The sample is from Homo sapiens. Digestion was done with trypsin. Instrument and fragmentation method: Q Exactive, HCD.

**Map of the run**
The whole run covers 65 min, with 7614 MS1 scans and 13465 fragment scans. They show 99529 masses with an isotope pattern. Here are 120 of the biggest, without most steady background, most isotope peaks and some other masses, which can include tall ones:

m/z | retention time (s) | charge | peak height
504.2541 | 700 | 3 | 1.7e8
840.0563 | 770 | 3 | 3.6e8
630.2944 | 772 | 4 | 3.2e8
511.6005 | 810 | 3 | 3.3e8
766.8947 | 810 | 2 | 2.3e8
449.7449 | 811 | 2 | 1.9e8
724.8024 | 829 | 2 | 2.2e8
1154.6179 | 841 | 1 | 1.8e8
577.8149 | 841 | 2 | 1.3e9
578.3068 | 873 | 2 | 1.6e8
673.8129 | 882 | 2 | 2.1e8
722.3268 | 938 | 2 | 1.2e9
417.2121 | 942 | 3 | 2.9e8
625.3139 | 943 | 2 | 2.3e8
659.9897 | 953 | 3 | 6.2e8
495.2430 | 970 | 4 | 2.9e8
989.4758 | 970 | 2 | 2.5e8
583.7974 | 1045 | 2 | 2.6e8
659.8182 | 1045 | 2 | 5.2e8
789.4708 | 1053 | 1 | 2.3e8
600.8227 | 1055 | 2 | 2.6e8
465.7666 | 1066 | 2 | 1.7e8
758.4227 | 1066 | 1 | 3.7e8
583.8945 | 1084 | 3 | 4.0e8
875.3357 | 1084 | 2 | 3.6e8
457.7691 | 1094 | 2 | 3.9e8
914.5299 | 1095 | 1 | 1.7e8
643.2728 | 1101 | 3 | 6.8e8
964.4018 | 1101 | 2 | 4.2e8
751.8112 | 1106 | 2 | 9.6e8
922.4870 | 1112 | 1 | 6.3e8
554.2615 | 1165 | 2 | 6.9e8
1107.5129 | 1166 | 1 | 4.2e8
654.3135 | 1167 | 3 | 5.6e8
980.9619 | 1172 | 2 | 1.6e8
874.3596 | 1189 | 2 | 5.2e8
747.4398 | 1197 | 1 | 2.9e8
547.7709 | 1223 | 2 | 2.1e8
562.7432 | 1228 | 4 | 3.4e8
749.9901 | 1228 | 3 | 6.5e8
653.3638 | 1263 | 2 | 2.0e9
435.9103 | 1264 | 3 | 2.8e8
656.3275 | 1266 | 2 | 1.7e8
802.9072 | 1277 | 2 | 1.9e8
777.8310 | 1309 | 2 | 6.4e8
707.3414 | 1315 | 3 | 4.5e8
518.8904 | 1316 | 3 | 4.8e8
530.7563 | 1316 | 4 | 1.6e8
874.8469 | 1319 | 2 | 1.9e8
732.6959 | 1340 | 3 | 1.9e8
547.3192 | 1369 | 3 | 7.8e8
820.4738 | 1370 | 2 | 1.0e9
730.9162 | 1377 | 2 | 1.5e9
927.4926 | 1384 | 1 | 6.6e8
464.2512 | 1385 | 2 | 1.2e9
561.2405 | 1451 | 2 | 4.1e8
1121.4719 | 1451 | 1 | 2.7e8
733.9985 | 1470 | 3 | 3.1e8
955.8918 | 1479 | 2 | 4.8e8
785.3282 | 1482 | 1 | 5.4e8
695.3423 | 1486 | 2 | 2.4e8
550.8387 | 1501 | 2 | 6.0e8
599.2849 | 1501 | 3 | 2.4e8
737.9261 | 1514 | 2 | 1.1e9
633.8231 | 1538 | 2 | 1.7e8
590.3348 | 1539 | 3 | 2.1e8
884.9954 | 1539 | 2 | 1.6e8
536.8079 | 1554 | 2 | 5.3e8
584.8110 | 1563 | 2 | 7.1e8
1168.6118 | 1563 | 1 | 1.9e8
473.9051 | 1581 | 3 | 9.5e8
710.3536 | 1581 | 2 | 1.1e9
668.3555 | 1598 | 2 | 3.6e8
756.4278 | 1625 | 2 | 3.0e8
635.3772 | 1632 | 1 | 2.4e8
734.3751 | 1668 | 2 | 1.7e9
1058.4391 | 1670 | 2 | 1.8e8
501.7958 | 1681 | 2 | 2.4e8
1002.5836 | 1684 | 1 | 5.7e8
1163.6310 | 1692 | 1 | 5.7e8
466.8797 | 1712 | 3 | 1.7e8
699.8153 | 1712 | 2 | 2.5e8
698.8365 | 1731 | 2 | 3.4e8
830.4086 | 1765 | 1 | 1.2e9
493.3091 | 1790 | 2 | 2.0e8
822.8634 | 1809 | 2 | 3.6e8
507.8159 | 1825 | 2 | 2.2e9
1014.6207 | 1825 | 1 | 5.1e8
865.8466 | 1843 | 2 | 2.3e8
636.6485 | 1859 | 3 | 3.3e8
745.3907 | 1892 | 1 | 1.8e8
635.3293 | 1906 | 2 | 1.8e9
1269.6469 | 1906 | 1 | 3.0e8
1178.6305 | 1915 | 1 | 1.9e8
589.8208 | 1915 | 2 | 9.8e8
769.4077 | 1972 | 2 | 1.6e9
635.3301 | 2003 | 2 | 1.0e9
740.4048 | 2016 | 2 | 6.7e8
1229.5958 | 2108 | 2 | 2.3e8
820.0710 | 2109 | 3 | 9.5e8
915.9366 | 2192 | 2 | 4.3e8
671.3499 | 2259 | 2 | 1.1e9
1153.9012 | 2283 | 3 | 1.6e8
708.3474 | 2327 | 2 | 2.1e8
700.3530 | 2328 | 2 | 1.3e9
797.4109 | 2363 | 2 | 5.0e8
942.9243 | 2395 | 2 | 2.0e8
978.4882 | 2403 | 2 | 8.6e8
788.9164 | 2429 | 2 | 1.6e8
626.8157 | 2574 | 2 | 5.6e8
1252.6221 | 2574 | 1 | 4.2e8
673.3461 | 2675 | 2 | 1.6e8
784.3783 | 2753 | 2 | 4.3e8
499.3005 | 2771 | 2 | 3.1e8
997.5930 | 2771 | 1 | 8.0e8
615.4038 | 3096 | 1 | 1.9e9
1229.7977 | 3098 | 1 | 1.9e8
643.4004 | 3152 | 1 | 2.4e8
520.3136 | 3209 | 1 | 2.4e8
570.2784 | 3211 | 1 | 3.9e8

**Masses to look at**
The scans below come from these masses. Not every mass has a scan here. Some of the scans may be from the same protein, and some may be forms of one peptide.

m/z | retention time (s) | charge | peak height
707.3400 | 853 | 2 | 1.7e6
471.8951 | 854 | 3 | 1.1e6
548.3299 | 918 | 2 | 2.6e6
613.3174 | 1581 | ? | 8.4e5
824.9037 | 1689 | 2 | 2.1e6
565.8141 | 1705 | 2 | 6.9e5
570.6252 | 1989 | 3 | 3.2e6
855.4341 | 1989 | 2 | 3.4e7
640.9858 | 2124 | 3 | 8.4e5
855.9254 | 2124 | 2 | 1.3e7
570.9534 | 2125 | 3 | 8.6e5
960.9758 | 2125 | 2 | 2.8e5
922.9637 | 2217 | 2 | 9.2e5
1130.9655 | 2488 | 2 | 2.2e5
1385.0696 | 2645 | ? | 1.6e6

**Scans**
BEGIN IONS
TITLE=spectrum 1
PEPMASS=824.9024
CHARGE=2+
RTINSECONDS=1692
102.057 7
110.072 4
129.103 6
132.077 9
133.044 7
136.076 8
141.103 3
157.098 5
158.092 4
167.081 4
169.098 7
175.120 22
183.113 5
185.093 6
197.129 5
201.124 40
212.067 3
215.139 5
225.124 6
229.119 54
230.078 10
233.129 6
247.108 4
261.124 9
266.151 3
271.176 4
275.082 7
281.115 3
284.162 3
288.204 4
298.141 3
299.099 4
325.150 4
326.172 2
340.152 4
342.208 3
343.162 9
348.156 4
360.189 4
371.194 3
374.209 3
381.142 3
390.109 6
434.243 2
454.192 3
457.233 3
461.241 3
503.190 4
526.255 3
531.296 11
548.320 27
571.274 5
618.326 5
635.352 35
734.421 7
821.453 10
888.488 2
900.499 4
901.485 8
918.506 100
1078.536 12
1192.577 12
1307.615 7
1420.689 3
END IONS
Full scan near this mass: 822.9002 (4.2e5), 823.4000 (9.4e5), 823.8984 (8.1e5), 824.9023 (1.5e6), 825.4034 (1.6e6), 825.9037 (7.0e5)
Leading candidate: VELDNC(cam)PSVSPYLR
Reliability: near certain
Fragment assignments:
| m/z | ion |
|---|---|
| 102.057 | E immonium |
| 133.044 | C(cam) immonium |
| 136.076 | Y immonium |
| 157.098 | PS-CO internal |
| 158.092 | y(1)-NH3 |
| 167.081 | PS-H2O internal |
| 175.120 | y(1) |
| 185.093 | PS internal |
| 201.124 | a(2) |
| 229.119 | b(2) |
| 230.078 | DN internal |
| 233.129 | PY-CO internal |
| 261.124 | PY internal |
| 266.151 | PSV-H2O internal |
| 271.176 | y(2)-NH3 |
| 275.082 | NC(cam) internal |
| 284.162 | PSV internal |
| 288.204 | y(2) |
| 343.162 | LDN internal |
| 348.156 | SPY internal |
| 371.194 | PSVS internal |
| 374.209 | PYL internal |
| 390.109 | DNC(cam) internal |
| 434.243 | y(3)-NH3 |
| 457.233 | b(4) |
| 461.241 | SPYL internal |
| 503.190 | LDNC(cam) internal |
| 531.296 | y(4)-NH3 |
| 548.320 | y(4) |
| 571.274 | b(5) |
| 618.326 | y(5)-NH3 |
| 635.352 | y(5) |
| 734.421 | y(6) |
| 821.453 | y(7) |
| 900.499 | y(8)-H2O |
| 901.485 | y(8)-NH3 |
| 918.506 | y(8) |
| 1078.536 | y(9) |
| 1192.577 | y(10) |
| 1307.615 | y(11) |
| 1420.689 | y(12) |

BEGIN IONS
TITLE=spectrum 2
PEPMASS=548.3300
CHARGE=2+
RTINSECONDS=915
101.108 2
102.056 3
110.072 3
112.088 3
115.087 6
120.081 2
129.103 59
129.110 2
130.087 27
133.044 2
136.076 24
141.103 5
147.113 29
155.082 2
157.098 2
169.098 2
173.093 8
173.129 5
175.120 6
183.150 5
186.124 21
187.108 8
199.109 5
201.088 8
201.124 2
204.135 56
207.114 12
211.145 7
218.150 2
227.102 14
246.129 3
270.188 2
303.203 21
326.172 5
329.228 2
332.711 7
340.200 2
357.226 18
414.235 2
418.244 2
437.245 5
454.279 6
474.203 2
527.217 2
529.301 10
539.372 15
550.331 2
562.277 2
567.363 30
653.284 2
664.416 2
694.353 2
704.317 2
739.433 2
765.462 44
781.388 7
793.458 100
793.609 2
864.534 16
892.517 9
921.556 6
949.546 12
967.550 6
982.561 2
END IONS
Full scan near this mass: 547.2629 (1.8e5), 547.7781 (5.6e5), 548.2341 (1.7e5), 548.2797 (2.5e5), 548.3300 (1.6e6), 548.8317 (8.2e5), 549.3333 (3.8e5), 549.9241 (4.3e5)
Leading candidate: ISRPLPEVGK
Reliability: near certain
Fragment assignments:
| m/z | ion |
|---|---|
| 101.108 | K immonium |
| 102.056 | E immonium |
| 112.088 | R-NH3 immonium |
| 129.103 | y(1)-H2O |
| 130.087 | y(1)-NH3 |
| 147.113 | y(1) |
| 157.098 | VG internal |
| 173.129 | a(2) |
| 183.150 | PL-CO internal |
| 186.124 | y(2)-H2O |
| 187.108 | y(2)-NH3 |
| 199.109 | PE-CO internal |
| 201.124 | b(2) |
| 204.135 | y(2) |
| 211.145 | PL internal |
| 227.102 | PE internal |
| 303.203 | y(3) |
| 326.172 | PEV internal |
| 329.228 | a(3) |
| 332.711 | b(6)++ |
| 340.200 | b(3)-NH3 |
| 357.226 | b(3) |
| 414.235 | y(4)-H2O |
| 454.279 | b(4) |
| 529.301 | y(5) |
| 539.372 | a(5) |
| 550.331 | b(5)-NH3 |
| 567.363 | b(5) |
| 664.416 | b(6) |
| 739.433 | y(7) |
| 765.462 | a(7) |
| 793.458 | b(7) |
| 921.556 | a(9) |
| 949.546 | b(9) |
| 982.561 | y(9) |

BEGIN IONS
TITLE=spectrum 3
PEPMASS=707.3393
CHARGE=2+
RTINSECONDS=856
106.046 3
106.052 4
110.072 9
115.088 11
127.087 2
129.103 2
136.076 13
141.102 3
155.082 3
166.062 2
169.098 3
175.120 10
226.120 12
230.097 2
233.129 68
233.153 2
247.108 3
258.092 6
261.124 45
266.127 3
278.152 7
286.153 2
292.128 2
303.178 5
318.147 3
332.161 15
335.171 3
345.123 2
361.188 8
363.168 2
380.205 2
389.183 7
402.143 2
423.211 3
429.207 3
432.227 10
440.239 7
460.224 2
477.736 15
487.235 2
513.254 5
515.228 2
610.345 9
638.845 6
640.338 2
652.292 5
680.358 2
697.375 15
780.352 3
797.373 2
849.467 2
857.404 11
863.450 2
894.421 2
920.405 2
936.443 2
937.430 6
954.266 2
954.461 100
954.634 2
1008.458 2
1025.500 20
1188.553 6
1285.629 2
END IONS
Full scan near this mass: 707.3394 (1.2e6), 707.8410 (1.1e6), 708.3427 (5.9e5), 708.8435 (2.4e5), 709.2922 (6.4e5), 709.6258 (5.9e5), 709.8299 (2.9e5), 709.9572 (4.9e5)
Leading candidate: GAPYAPC(cam)SGIHQR
Reliability: near certain
Fragment assignments:
| m/z | ion |
|---|---|
| 110.072 | H immonium |
| 136.076 | Y immonium |
| 141.102 | AP-CO internal |
| 169.098 | AP internal |
| 175.120 | y(1) |
| 226.120 | b(3) |
| 230.097 | PC(cam)-CO internal |
| 233.129 | PY-CO internal |
| 258.092 | PC(cam) internal |
| 261.124 | PY internal |
| 266.127 | HQ internal |
| 286.153 | y(2)-NH3 |
| 303.178 | y(2) |
| 332.161 | APY internal |
| 345.123 | PC(cam)S internal |
| 361.188 | a(4) |
| 389.183 | b(4) |
| 402.143 | PC(cam)SG internal |
| 423.211 | y(3)-NH3 |
| 429.207 | y(7)++ |
| 432.227 | a(5) |
| 440.239 | y(3) |
| 460.224 | b(5) |
| 477.736 | y(8)++ |
| 513.254 | y(9)++ |
| 515.228 | PC(cam)SGI internal |
| 610.345 | y(5) |
| 652.292 | PC(cam)SGIH internal |
| 680.358 | y(6)-NH3 |
| 697.375 | y(6) |
| 857.404 | y(7) |
| 936.443 | y(8)-H2O |
| 937.430 | y(8)-NH3 |
| 954.461 | y(8) |
| 1025.500 | y(9) |
| 1188.553 | y(10) |
| 1285.629 | y(11) |

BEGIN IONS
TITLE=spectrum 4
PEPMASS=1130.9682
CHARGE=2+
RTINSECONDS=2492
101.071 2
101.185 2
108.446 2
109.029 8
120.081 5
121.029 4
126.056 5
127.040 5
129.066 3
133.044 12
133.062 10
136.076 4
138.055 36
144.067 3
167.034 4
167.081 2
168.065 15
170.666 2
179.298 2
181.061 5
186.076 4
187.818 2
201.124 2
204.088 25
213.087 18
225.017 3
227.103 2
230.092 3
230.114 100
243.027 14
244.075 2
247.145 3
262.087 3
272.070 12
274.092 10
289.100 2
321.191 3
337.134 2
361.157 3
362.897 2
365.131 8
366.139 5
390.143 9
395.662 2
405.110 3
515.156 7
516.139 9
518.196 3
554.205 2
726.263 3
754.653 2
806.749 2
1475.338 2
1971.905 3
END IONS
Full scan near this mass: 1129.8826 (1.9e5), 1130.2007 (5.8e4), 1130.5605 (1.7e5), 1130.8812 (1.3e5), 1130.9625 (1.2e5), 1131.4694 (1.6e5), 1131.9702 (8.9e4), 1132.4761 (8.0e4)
Leading candidate: QC(cam)EDLANFTENM(ox)VVFGC(cam)PN
Reliability: toss-up
Fragment assignments:
| m/z | ion |
|---|---|
| 101.071 | a(1) |
| 120.081 | F immonium |
| 133.044 | C(cam) immonium |
| 133.062 | y(1) |
| 213.087 | y(2)-NH3 |
| 230.114 | y(2) |
| 247.145 | VF internal |
| 262.087 | NM(ox) internal |
| 272.070 | b(2)-NH3 |
| 289.100 | b(2) |
| 361.157 | NM(ox)V internal |
| 365.131 | FGC(cam) internal |
| 390.143 | y(3) |
| 405.110 | C(cam)ED internal |
| 515.156 | b(4)-H2O |
| 516.139 | b(4)-NH3 |

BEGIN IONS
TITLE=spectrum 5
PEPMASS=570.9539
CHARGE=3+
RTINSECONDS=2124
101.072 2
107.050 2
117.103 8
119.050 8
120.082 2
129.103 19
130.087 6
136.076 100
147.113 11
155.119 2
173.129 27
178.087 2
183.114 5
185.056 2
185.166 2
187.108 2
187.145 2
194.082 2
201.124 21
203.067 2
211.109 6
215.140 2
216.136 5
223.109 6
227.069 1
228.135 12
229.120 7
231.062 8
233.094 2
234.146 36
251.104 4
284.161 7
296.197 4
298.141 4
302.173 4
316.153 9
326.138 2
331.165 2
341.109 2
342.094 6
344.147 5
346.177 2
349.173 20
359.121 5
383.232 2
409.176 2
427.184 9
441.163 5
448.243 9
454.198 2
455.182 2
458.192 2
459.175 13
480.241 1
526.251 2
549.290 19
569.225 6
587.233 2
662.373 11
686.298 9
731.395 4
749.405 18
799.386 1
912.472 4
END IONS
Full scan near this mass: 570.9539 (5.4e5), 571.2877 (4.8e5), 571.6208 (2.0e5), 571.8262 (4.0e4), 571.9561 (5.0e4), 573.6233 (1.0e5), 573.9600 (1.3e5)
Leading candidate: VQN(deam)DIDIYSLTVDSK
Reliability: very likely
Fragment assignments:
| m/z | ion |
|---|---|
| 101.072 | Q immonium |
| 129.103 | y(1)-H2O |
| 130.087 | y(1)-NH3 |
| 136.076 | Y immonium |
| 147.113 | y(1) |
| 173.129 | SL-CO internal |
| 183.114 | SL-H2O internal |
| 185.056 | DS-H2O internal |
| 187.145 | LT-CO internal |
| 201.124 | SL internal |
| 203.067 | DS internal |
| 211.109 | b(2)-NH3 |
| 215.140 | LT internal |
| 216.136 | y(2)-H2O |
| 223.109 | YS-CO internal |
| 228.135 | b(2) |
| 229.120 | DI internal |
| 231.062 | N(deam)D internal |
| 233.094 | YS-H2O internal |
| 234.146 | y(2) |
| 251.104 | YS internal |
| 284.161 | SLT-H2O internal |
| 298.141 | TVD-H2O internal |
| 302.173 | SLT internal |
| 316.153 | TVD internal |
| 326.138 | b(3)-NH3 |
| 331.165 | y(3)-H2O |
| 344.147 | N(deam)DI internal |
| 349.173 | y(3) |
| 359.121 | QN(deam)D internal |
| 441.163 | b(4)-NH3 |
| 448.243 | y(4) |
| 458.192 | b(4) |
| 459.175 | N(deam)DID internal |
| 549.290 | y(5) |
| 662.373 | y(6) |
| 686.298 | b(6) |
| 731.395 | y(7)-H2O |
| 749.405 | y(7) |
| 799.386 | b(7) |
| 912.472 | y(8) |

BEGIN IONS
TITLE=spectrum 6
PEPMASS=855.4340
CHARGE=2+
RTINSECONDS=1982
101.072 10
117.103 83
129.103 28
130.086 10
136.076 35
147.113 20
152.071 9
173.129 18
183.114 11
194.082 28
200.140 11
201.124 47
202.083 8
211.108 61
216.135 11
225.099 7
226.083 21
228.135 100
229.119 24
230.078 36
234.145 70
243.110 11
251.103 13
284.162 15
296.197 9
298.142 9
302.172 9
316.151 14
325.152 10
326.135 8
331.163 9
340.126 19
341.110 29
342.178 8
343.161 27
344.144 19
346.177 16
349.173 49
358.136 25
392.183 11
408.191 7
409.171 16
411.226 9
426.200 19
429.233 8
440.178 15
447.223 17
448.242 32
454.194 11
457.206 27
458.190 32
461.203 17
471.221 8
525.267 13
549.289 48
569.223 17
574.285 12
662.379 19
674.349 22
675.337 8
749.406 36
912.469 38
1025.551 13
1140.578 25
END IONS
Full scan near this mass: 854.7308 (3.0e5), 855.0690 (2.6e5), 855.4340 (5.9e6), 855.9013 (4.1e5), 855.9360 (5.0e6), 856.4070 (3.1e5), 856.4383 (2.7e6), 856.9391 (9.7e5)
Against scan 5, this peptide measures about 0.99 Da lighter. Shared peaks include that scan's y(1), y(2), y(3), y(4), y(5), y(6), y(7) and y(8). Shifted by that mass: scan 5's b(4) to 457.206.
Leading candidate: VQNDIDIYSLTVDSK
Reliability: near certain
Fragment assignments:
| m/z | ion |
|---|---|
| 101.072 | Q immonium |
| 129.103 | y(1)-H2O |
| 130.086 | y(1)-NH3 |
| 136.076 | Y immonium |
| 147.113 | y(1) |
| 173.129 | SL-CO internal |
| 183.114 | SL-H2O internal |
| 200.140 | a(2) |
| 201.124 | SL internal |
| 202.083 | ND-CO internal |
| 211.108 | b(2)-NH3 |
| 216.135 | y(2)-H2O |
| 228.135 | b(2) |
| 229.119 | DI internal |
| 230.078 | ND internal |
| 234.145 | y(2) |
| 243.110 | QN internal |
| 251.103 | YS internal |
| 284.162 | SLT-H2O internal |
| 298.142 | TVD-H2O internal |
| 302.172 | SLT internal |
| 316.151 | TVD internal |
| 325.152 | b(3)-NH3 |
| 331.163 | y(3)-H2O |
| 342.178 | b(3) |
| 343.161 | NDI internal |
| 344.144 | DID internal |
| 349.173 | y(3) |
| 358.136 | QND internal |
| 392.183 | DIY internal |
| 429.233 | LTVD internal |
| 440.178 | b(4)-NH3 |
| 448.242 | y(4) |
| 457.206 | b(4) |
| 458.190 | NDID internal |
| 471.221 | QNDI internal |
| 549.289 | y(5) |
| 662.379 | y(6) |
| 749.406 | y(7) |
| 912.469 | y(8) |
| 1025.551 | y(9) |
| 1140.578 | y(10) |

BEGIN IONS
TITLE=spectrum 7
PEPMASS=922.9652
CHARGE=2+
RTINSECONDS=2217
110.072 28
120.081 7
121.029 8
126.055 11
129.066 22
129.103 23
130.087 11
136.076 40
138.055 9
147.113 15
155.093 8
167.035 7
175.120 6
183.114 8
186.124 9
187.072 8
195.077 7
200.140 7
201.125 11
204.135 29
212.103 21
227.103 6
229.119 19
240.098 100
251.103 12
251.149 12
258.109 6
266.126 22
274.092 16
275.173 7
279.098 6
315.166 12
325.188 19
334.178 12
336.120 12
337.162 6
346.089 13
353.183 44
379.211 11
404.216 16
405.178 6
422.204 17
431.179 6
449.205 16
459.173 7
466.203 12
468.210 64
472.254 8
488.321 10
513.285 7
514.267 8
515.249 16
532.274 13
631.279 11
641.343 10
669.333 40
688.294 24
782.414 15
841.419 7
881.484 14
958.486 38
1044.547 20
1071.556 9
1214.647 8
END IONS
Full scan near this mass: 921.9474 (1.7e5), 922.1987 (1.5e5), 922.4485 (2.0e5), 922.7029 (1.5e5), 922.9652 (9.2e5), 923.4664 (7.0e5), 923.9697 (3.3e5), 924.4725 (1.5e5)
Leading candidate: (pyro)-QQLDYGIYVIHQAEGK
Reliability: near certain
Fragment assignments:
| m/z | ion |
|---|---|
| 110.072 | H immonium |
| 129.103 | y(1)-H2O |
| 130.087 | y(1)-NH3 |
| 136.076 | Y immonium |
| 147.113 | y(1) |
| 186.124 | y(2)-H2O |
| 187.072 | EG internal |
| 201.125 | LD-CO internal |
| 204.135 | y(2) |
| 212.103 | a(2) |
| 229.119 | LD internal |
| 240.098 | b(2) |
| 251.103 | DY-CO internal |
| 251.149 | IH internal |
| 258.109 | AEG internal |
| 266.126 | HQ internal |
| 279.098 | DY internal |
| 315.166 | y(3)-H2O |
| 325.188 | a(3) |
| 334.178 | YGI internal |
| 336.120 | DYG internal |
| 337.162 | HQA internal |
| 353.183 | b(3) |
| 379.211 | IHQ internal |
| 404.216 | y(4) |
| 449.205 | LDYG internal |
| 466.203 | HQAE internal |
| 468.210 | b(4) |
| 513.285 | YVIH internal |
| 514.267 | y(5)-H2O |
| 515.249 | y(5)-NH3 |
| 532.274 | y(5) |
| 631.279 | b(5) |
| 669.333 | y(6) |
| 688.294 | b(6) |
| 782.414 | y(7) |
| 881.484 | y(8) |
| 1044.547 | y(9) |
| 1214.647 | y(11) |

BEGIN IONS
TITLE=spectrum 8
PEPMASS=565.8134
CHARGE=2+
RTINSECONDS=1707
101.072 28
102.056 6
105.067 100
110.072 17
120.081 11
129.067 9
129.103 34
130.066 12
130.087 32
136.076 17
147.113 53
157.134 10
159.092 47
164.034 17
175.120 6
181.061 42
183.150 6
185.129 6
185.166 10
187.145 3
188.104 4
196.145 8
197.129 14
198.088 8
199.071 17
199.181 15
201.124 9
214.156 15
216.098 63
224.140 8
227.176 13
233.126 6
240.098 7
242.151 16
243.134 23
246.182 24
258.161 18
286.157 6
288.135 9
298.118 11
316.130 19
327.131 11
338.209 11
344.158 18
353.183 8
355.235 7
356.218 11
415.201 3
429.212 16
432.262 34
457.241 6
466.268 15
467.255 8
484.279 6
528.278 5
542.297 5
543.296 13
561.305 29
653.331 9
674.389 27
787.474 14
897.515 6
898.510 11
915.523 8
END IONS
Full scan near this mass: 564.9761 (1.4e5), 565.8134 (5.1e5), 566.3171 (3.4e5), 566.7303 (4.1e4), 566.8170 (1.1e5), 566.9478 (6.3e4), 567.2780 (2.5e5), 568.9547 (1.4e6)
Leading candidate: SQQLIEWVK
Reliability: near certain
Fragment assignments:
| m/z | ion |
|---|---|
| 101.072 | Q immonium |
| 102.056 | E immonium |
| 129.103 | y(1)-H2O |
| 130.087 | y(1)-NH3 |
| 147.113 | y(1) |
| 159.092 | W immonium |
| 188.104 | a(2) |
| 198.088 | b(2)-H2O |
| 199.071 | b(2)-NH3 |
| 216.098 | b(2) |
| 246.182 | y(2) |
| 327.131 | b(3)-NH3 |
| 338.209 | LIE-H2O internal |
| 344.158 | b(3) |
| 355.235 | QLI internal |
| 356.218 | LIE internal |
| 415.201 | EWV internal |
| 429.212 | IEW internal |
| 432.262 | y(3) |
| 457.241 | b(4) |
| 484.279 | QLIE internal |
| 542.297 | LIEW internal |
| 543.296 | y(4)-H2O |
| 561.305 | y(4) |
| 674.389 | y(5) |
| 787.474 | y(6) |
| 897.515 | y(7)-H2O |
| 898.510 | y(7)-NH3 |

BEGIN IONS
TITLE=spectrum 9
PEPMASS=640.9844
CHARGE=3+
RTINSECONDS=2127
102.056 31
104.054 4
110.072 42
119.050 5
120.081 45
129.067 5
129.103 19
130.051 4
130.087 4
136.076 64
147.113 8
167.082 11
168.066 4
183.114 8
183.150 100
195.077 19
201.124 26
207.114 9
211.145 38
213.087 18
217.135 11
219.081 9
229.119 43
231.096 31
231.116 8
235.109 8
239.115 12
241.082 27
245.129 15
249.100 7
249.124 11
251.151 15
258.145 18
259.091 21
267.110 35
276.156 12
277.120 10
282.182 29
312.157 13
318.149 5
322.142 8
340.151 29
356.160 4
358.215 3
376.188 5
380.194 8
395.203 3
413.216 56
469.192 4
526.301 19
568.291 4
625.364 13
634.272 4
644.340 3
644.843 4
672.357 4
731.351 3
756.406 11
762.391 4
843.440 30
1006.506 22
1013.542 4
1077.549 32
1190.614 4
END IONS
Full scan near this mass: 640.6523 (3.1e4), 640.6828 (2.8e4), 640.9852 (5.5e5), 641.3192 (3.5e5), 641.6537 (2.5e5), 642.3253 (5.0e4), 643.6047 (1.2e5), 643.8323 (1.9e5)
Leading candidate: EEVEFPIAYSMVIHEK
Reliability: near certain
Fragment assignments:
| m/z | ion |
|---|---|
| 102.056 | a(1) |
| 104.054 | M immonium |
| 110.072 | H immonium |
| 120.081 | F immonium |
| 129.103 | y(1)-H2O |
| 130.087 | y(1)-NH3 |
| 136.076 | Y immonium |
| 147.113 | y(1) |
| 183.150 | PI-CO internal |
| 201.124 | EV-CO internal |
| 207.114 | y(3)++ |
| 211.145 | PI internal |
| 217.135 | FP-CO internal |
| 219.081 | SM internal |
| 229.119 | EV internal |
| 231.096 | a(2) |
| 231.116 | MV internal |
| 235.109 | AY internal |
| 239.115 | HE-CO internal |
| 241.082 | b(2)-H2O |
| 245.129 | FP internal |
| 249.100 | HE-H2O internal |
| 249.124 | EF-CO internal |
| 251.151 | IH internal |
| 258.145 | y(2)-H2O |
| 259.091 | b(2) |
| 267.110 | HE internal |
| 276.156 | y(2) |
| 277.120 | EF internal |
| 282.182 | PIA internal |
| 318.149 | SMV internal |
| 322.142 | AYS internal |
| 340.151 | b(3)-H2O |
| 358.215 | FPI internal |
| 376.188 | VEF internal |
| 380.194 | IHE internal |
| 395.203 | y(3)-H2O |
| 413.216 | y(3) |
| 469.192 | b(4)-H2O |
| 526.301 | y(4) |
| 625.364 | y(5) |
| 634.272 | b(5) |
| 644.340 | y(11)++ |
| 644.843 | y(11)++ 13C |
| 756.406 | y(6) |
| 843.440 | y(7) |
| 1006.506 | y(8) |
| 1077.549 | y(9) |
| 1190.614 | y(10) |

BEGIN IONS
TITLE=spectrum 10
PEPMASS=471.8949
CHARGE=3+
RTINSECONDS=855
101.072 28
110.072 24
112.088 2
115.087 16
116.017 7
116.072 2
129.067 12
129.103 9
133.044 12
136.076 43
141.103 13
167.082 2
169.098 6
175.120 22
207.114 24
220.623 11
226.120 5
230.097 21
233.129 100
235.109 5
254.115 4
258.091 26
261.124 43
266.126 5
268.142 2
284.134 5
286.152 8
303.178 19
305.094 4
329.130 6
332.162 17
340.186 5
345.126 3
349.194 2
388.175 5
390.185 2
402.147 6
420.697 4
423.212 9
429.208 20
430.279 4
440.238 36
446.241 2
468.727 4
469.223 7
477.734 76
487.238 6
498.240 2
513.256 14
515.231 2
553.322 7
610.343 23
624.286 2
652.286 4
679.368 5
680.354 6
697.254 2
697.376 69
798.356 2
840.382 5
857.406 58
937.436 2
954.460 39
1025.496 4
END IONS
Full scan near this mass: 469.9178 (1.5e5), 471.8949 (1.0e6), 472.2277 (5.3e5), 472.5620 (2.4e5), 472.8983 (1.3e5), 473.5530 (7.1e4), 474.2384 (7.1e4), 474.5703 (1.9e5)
The same neutral mass as scan 3, in a different charge state and at about the same time. Shared peaks include that scan's y(5), y(6), y(7), y(7)++, y(8), y(8)++, y(9) and y(9)++.
Leading candidate: GAPYAPC(cam)SGIHQR
Reliability: near certain
Fragment assignments:
| m/z | ion |
|---|---|
| 101.072 | a(2) |
| 110.072 | H immonium |
| 112.088 | R-NH3 immonium |
| 129.067 | b(2) |
| 133.044 | C(cam) immonium |
| 136.076 | Y immonium |
| 141.103 | AP-CO internal |
| 169.098 | AP internal |
| 175.120 | y(1) |
| 207.114 | YA-CO internal |
| 220.623 | y(3)++ |
| 226.120 | b(3) |
| 230.097 | PC(cam)-CO internal |
| 233.129 | PY-CO internal |
| 235.109 | YA internal |
| 258.091 | PC(cam) internal |
| 261.124 | PY internal |
| 266.126 | HQ internal |
| 286.152 | y(2)-NH3 |
| 303.178 | y(2) |
| 305.094 | C(cam)SG internal |
| 329.130 | APC(cam) internal |
| 332.162 | APY internal |
| 340.186 | y(6)-H2O++ |
| 345.126 | PC(cam)S internal |
| 349.194 | y(6)++ |
| 402.147 | PC(cam)SG internal |
| 420.697 | y(7)-NH3++ |
| 423.212 | y(3)-NH3 |
| 429.208 | y(7)++ |
| 440.238 | y(3) |
| 468.727 | y(8)-H2O++ |
| 469.223 | y(8)-NH3++ |
| 477.734 | y(8)++ |
| 513.256 | y(9)++ |
| 515.231 | PC(cam)SGI internal |
| 553.322 | y(4) |
| 610.343 | y(5) |
| 652.286 | PC(cam)SGIH internal |
| 679.368 | y(6)-H2O |
| 680.354 | y(6)-NH3 |
| 697.376 | y(6) |
| 840.382 | y(7)-NH3 |
| 857.406 | y(7) |
| 937.436 | y(8)-NH3 |
| 954.460 | y(8) |
| 1025.496 | y(9) |

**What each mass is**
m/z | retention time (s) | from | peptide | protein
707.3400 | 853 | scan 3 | GAPYAPC(cam)SGIHQR | GCNT3
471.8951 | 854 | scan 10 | GAPYAPC(cam)SGIHQR | GCNT3
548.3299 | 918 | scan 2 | ISRPLPEVGK | B4GALT4
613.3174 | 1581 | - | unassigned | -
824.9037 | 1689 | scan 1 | VELDNC(cam)PSVSPYLR | B4GALT4
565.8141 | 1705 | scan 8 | SQQLIEWVK | GCNT3
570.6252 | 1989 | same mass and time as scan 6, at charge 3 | VQNDIDIYSLTVDSK | -
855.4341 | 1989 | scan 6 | VQNDIDIYSLTVDSK | -
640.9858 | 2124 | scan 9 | EEVEFPIAYSMVIHEK | GCNT3
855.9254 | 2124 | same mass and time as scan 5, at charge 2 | VQN(deam)DIDIYSLTVDSK | -
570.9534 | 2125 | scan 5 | VQN(deam)DIDIYSLTVDSK | -
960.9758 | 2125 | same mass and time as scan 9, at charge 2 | EEVEFPIAYSMVIHEK | GCNT3
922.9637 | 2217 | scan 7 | (pyro)-QQLDYGIYVIHQAEGK | B4GALT4
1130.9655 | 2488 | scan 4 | QC(cam)EDLANFTENM(ox)VVFGC(cam)PN (uncertain) | -
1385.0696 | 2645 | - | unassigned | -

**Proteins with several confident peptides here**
- Scans 1, 2 and 7: 3 peptides of Beta-1,4-galactosyltransferase 4 (B4GALT4, O60513). These scans cover residues 72-85, 151-166 and 274-283 of its 344 residues.
- Scans 3, 8, 9 and 10: 3 peptides of Beta-1,3-galactosyl-O-glycosyl-glycoprotein beta-1,6-N-acetylglucosaminyltransferase 3 (GCNT3, O95395). These scans cover residues 127-142, 315-323 and 376-388 of its 438 residues.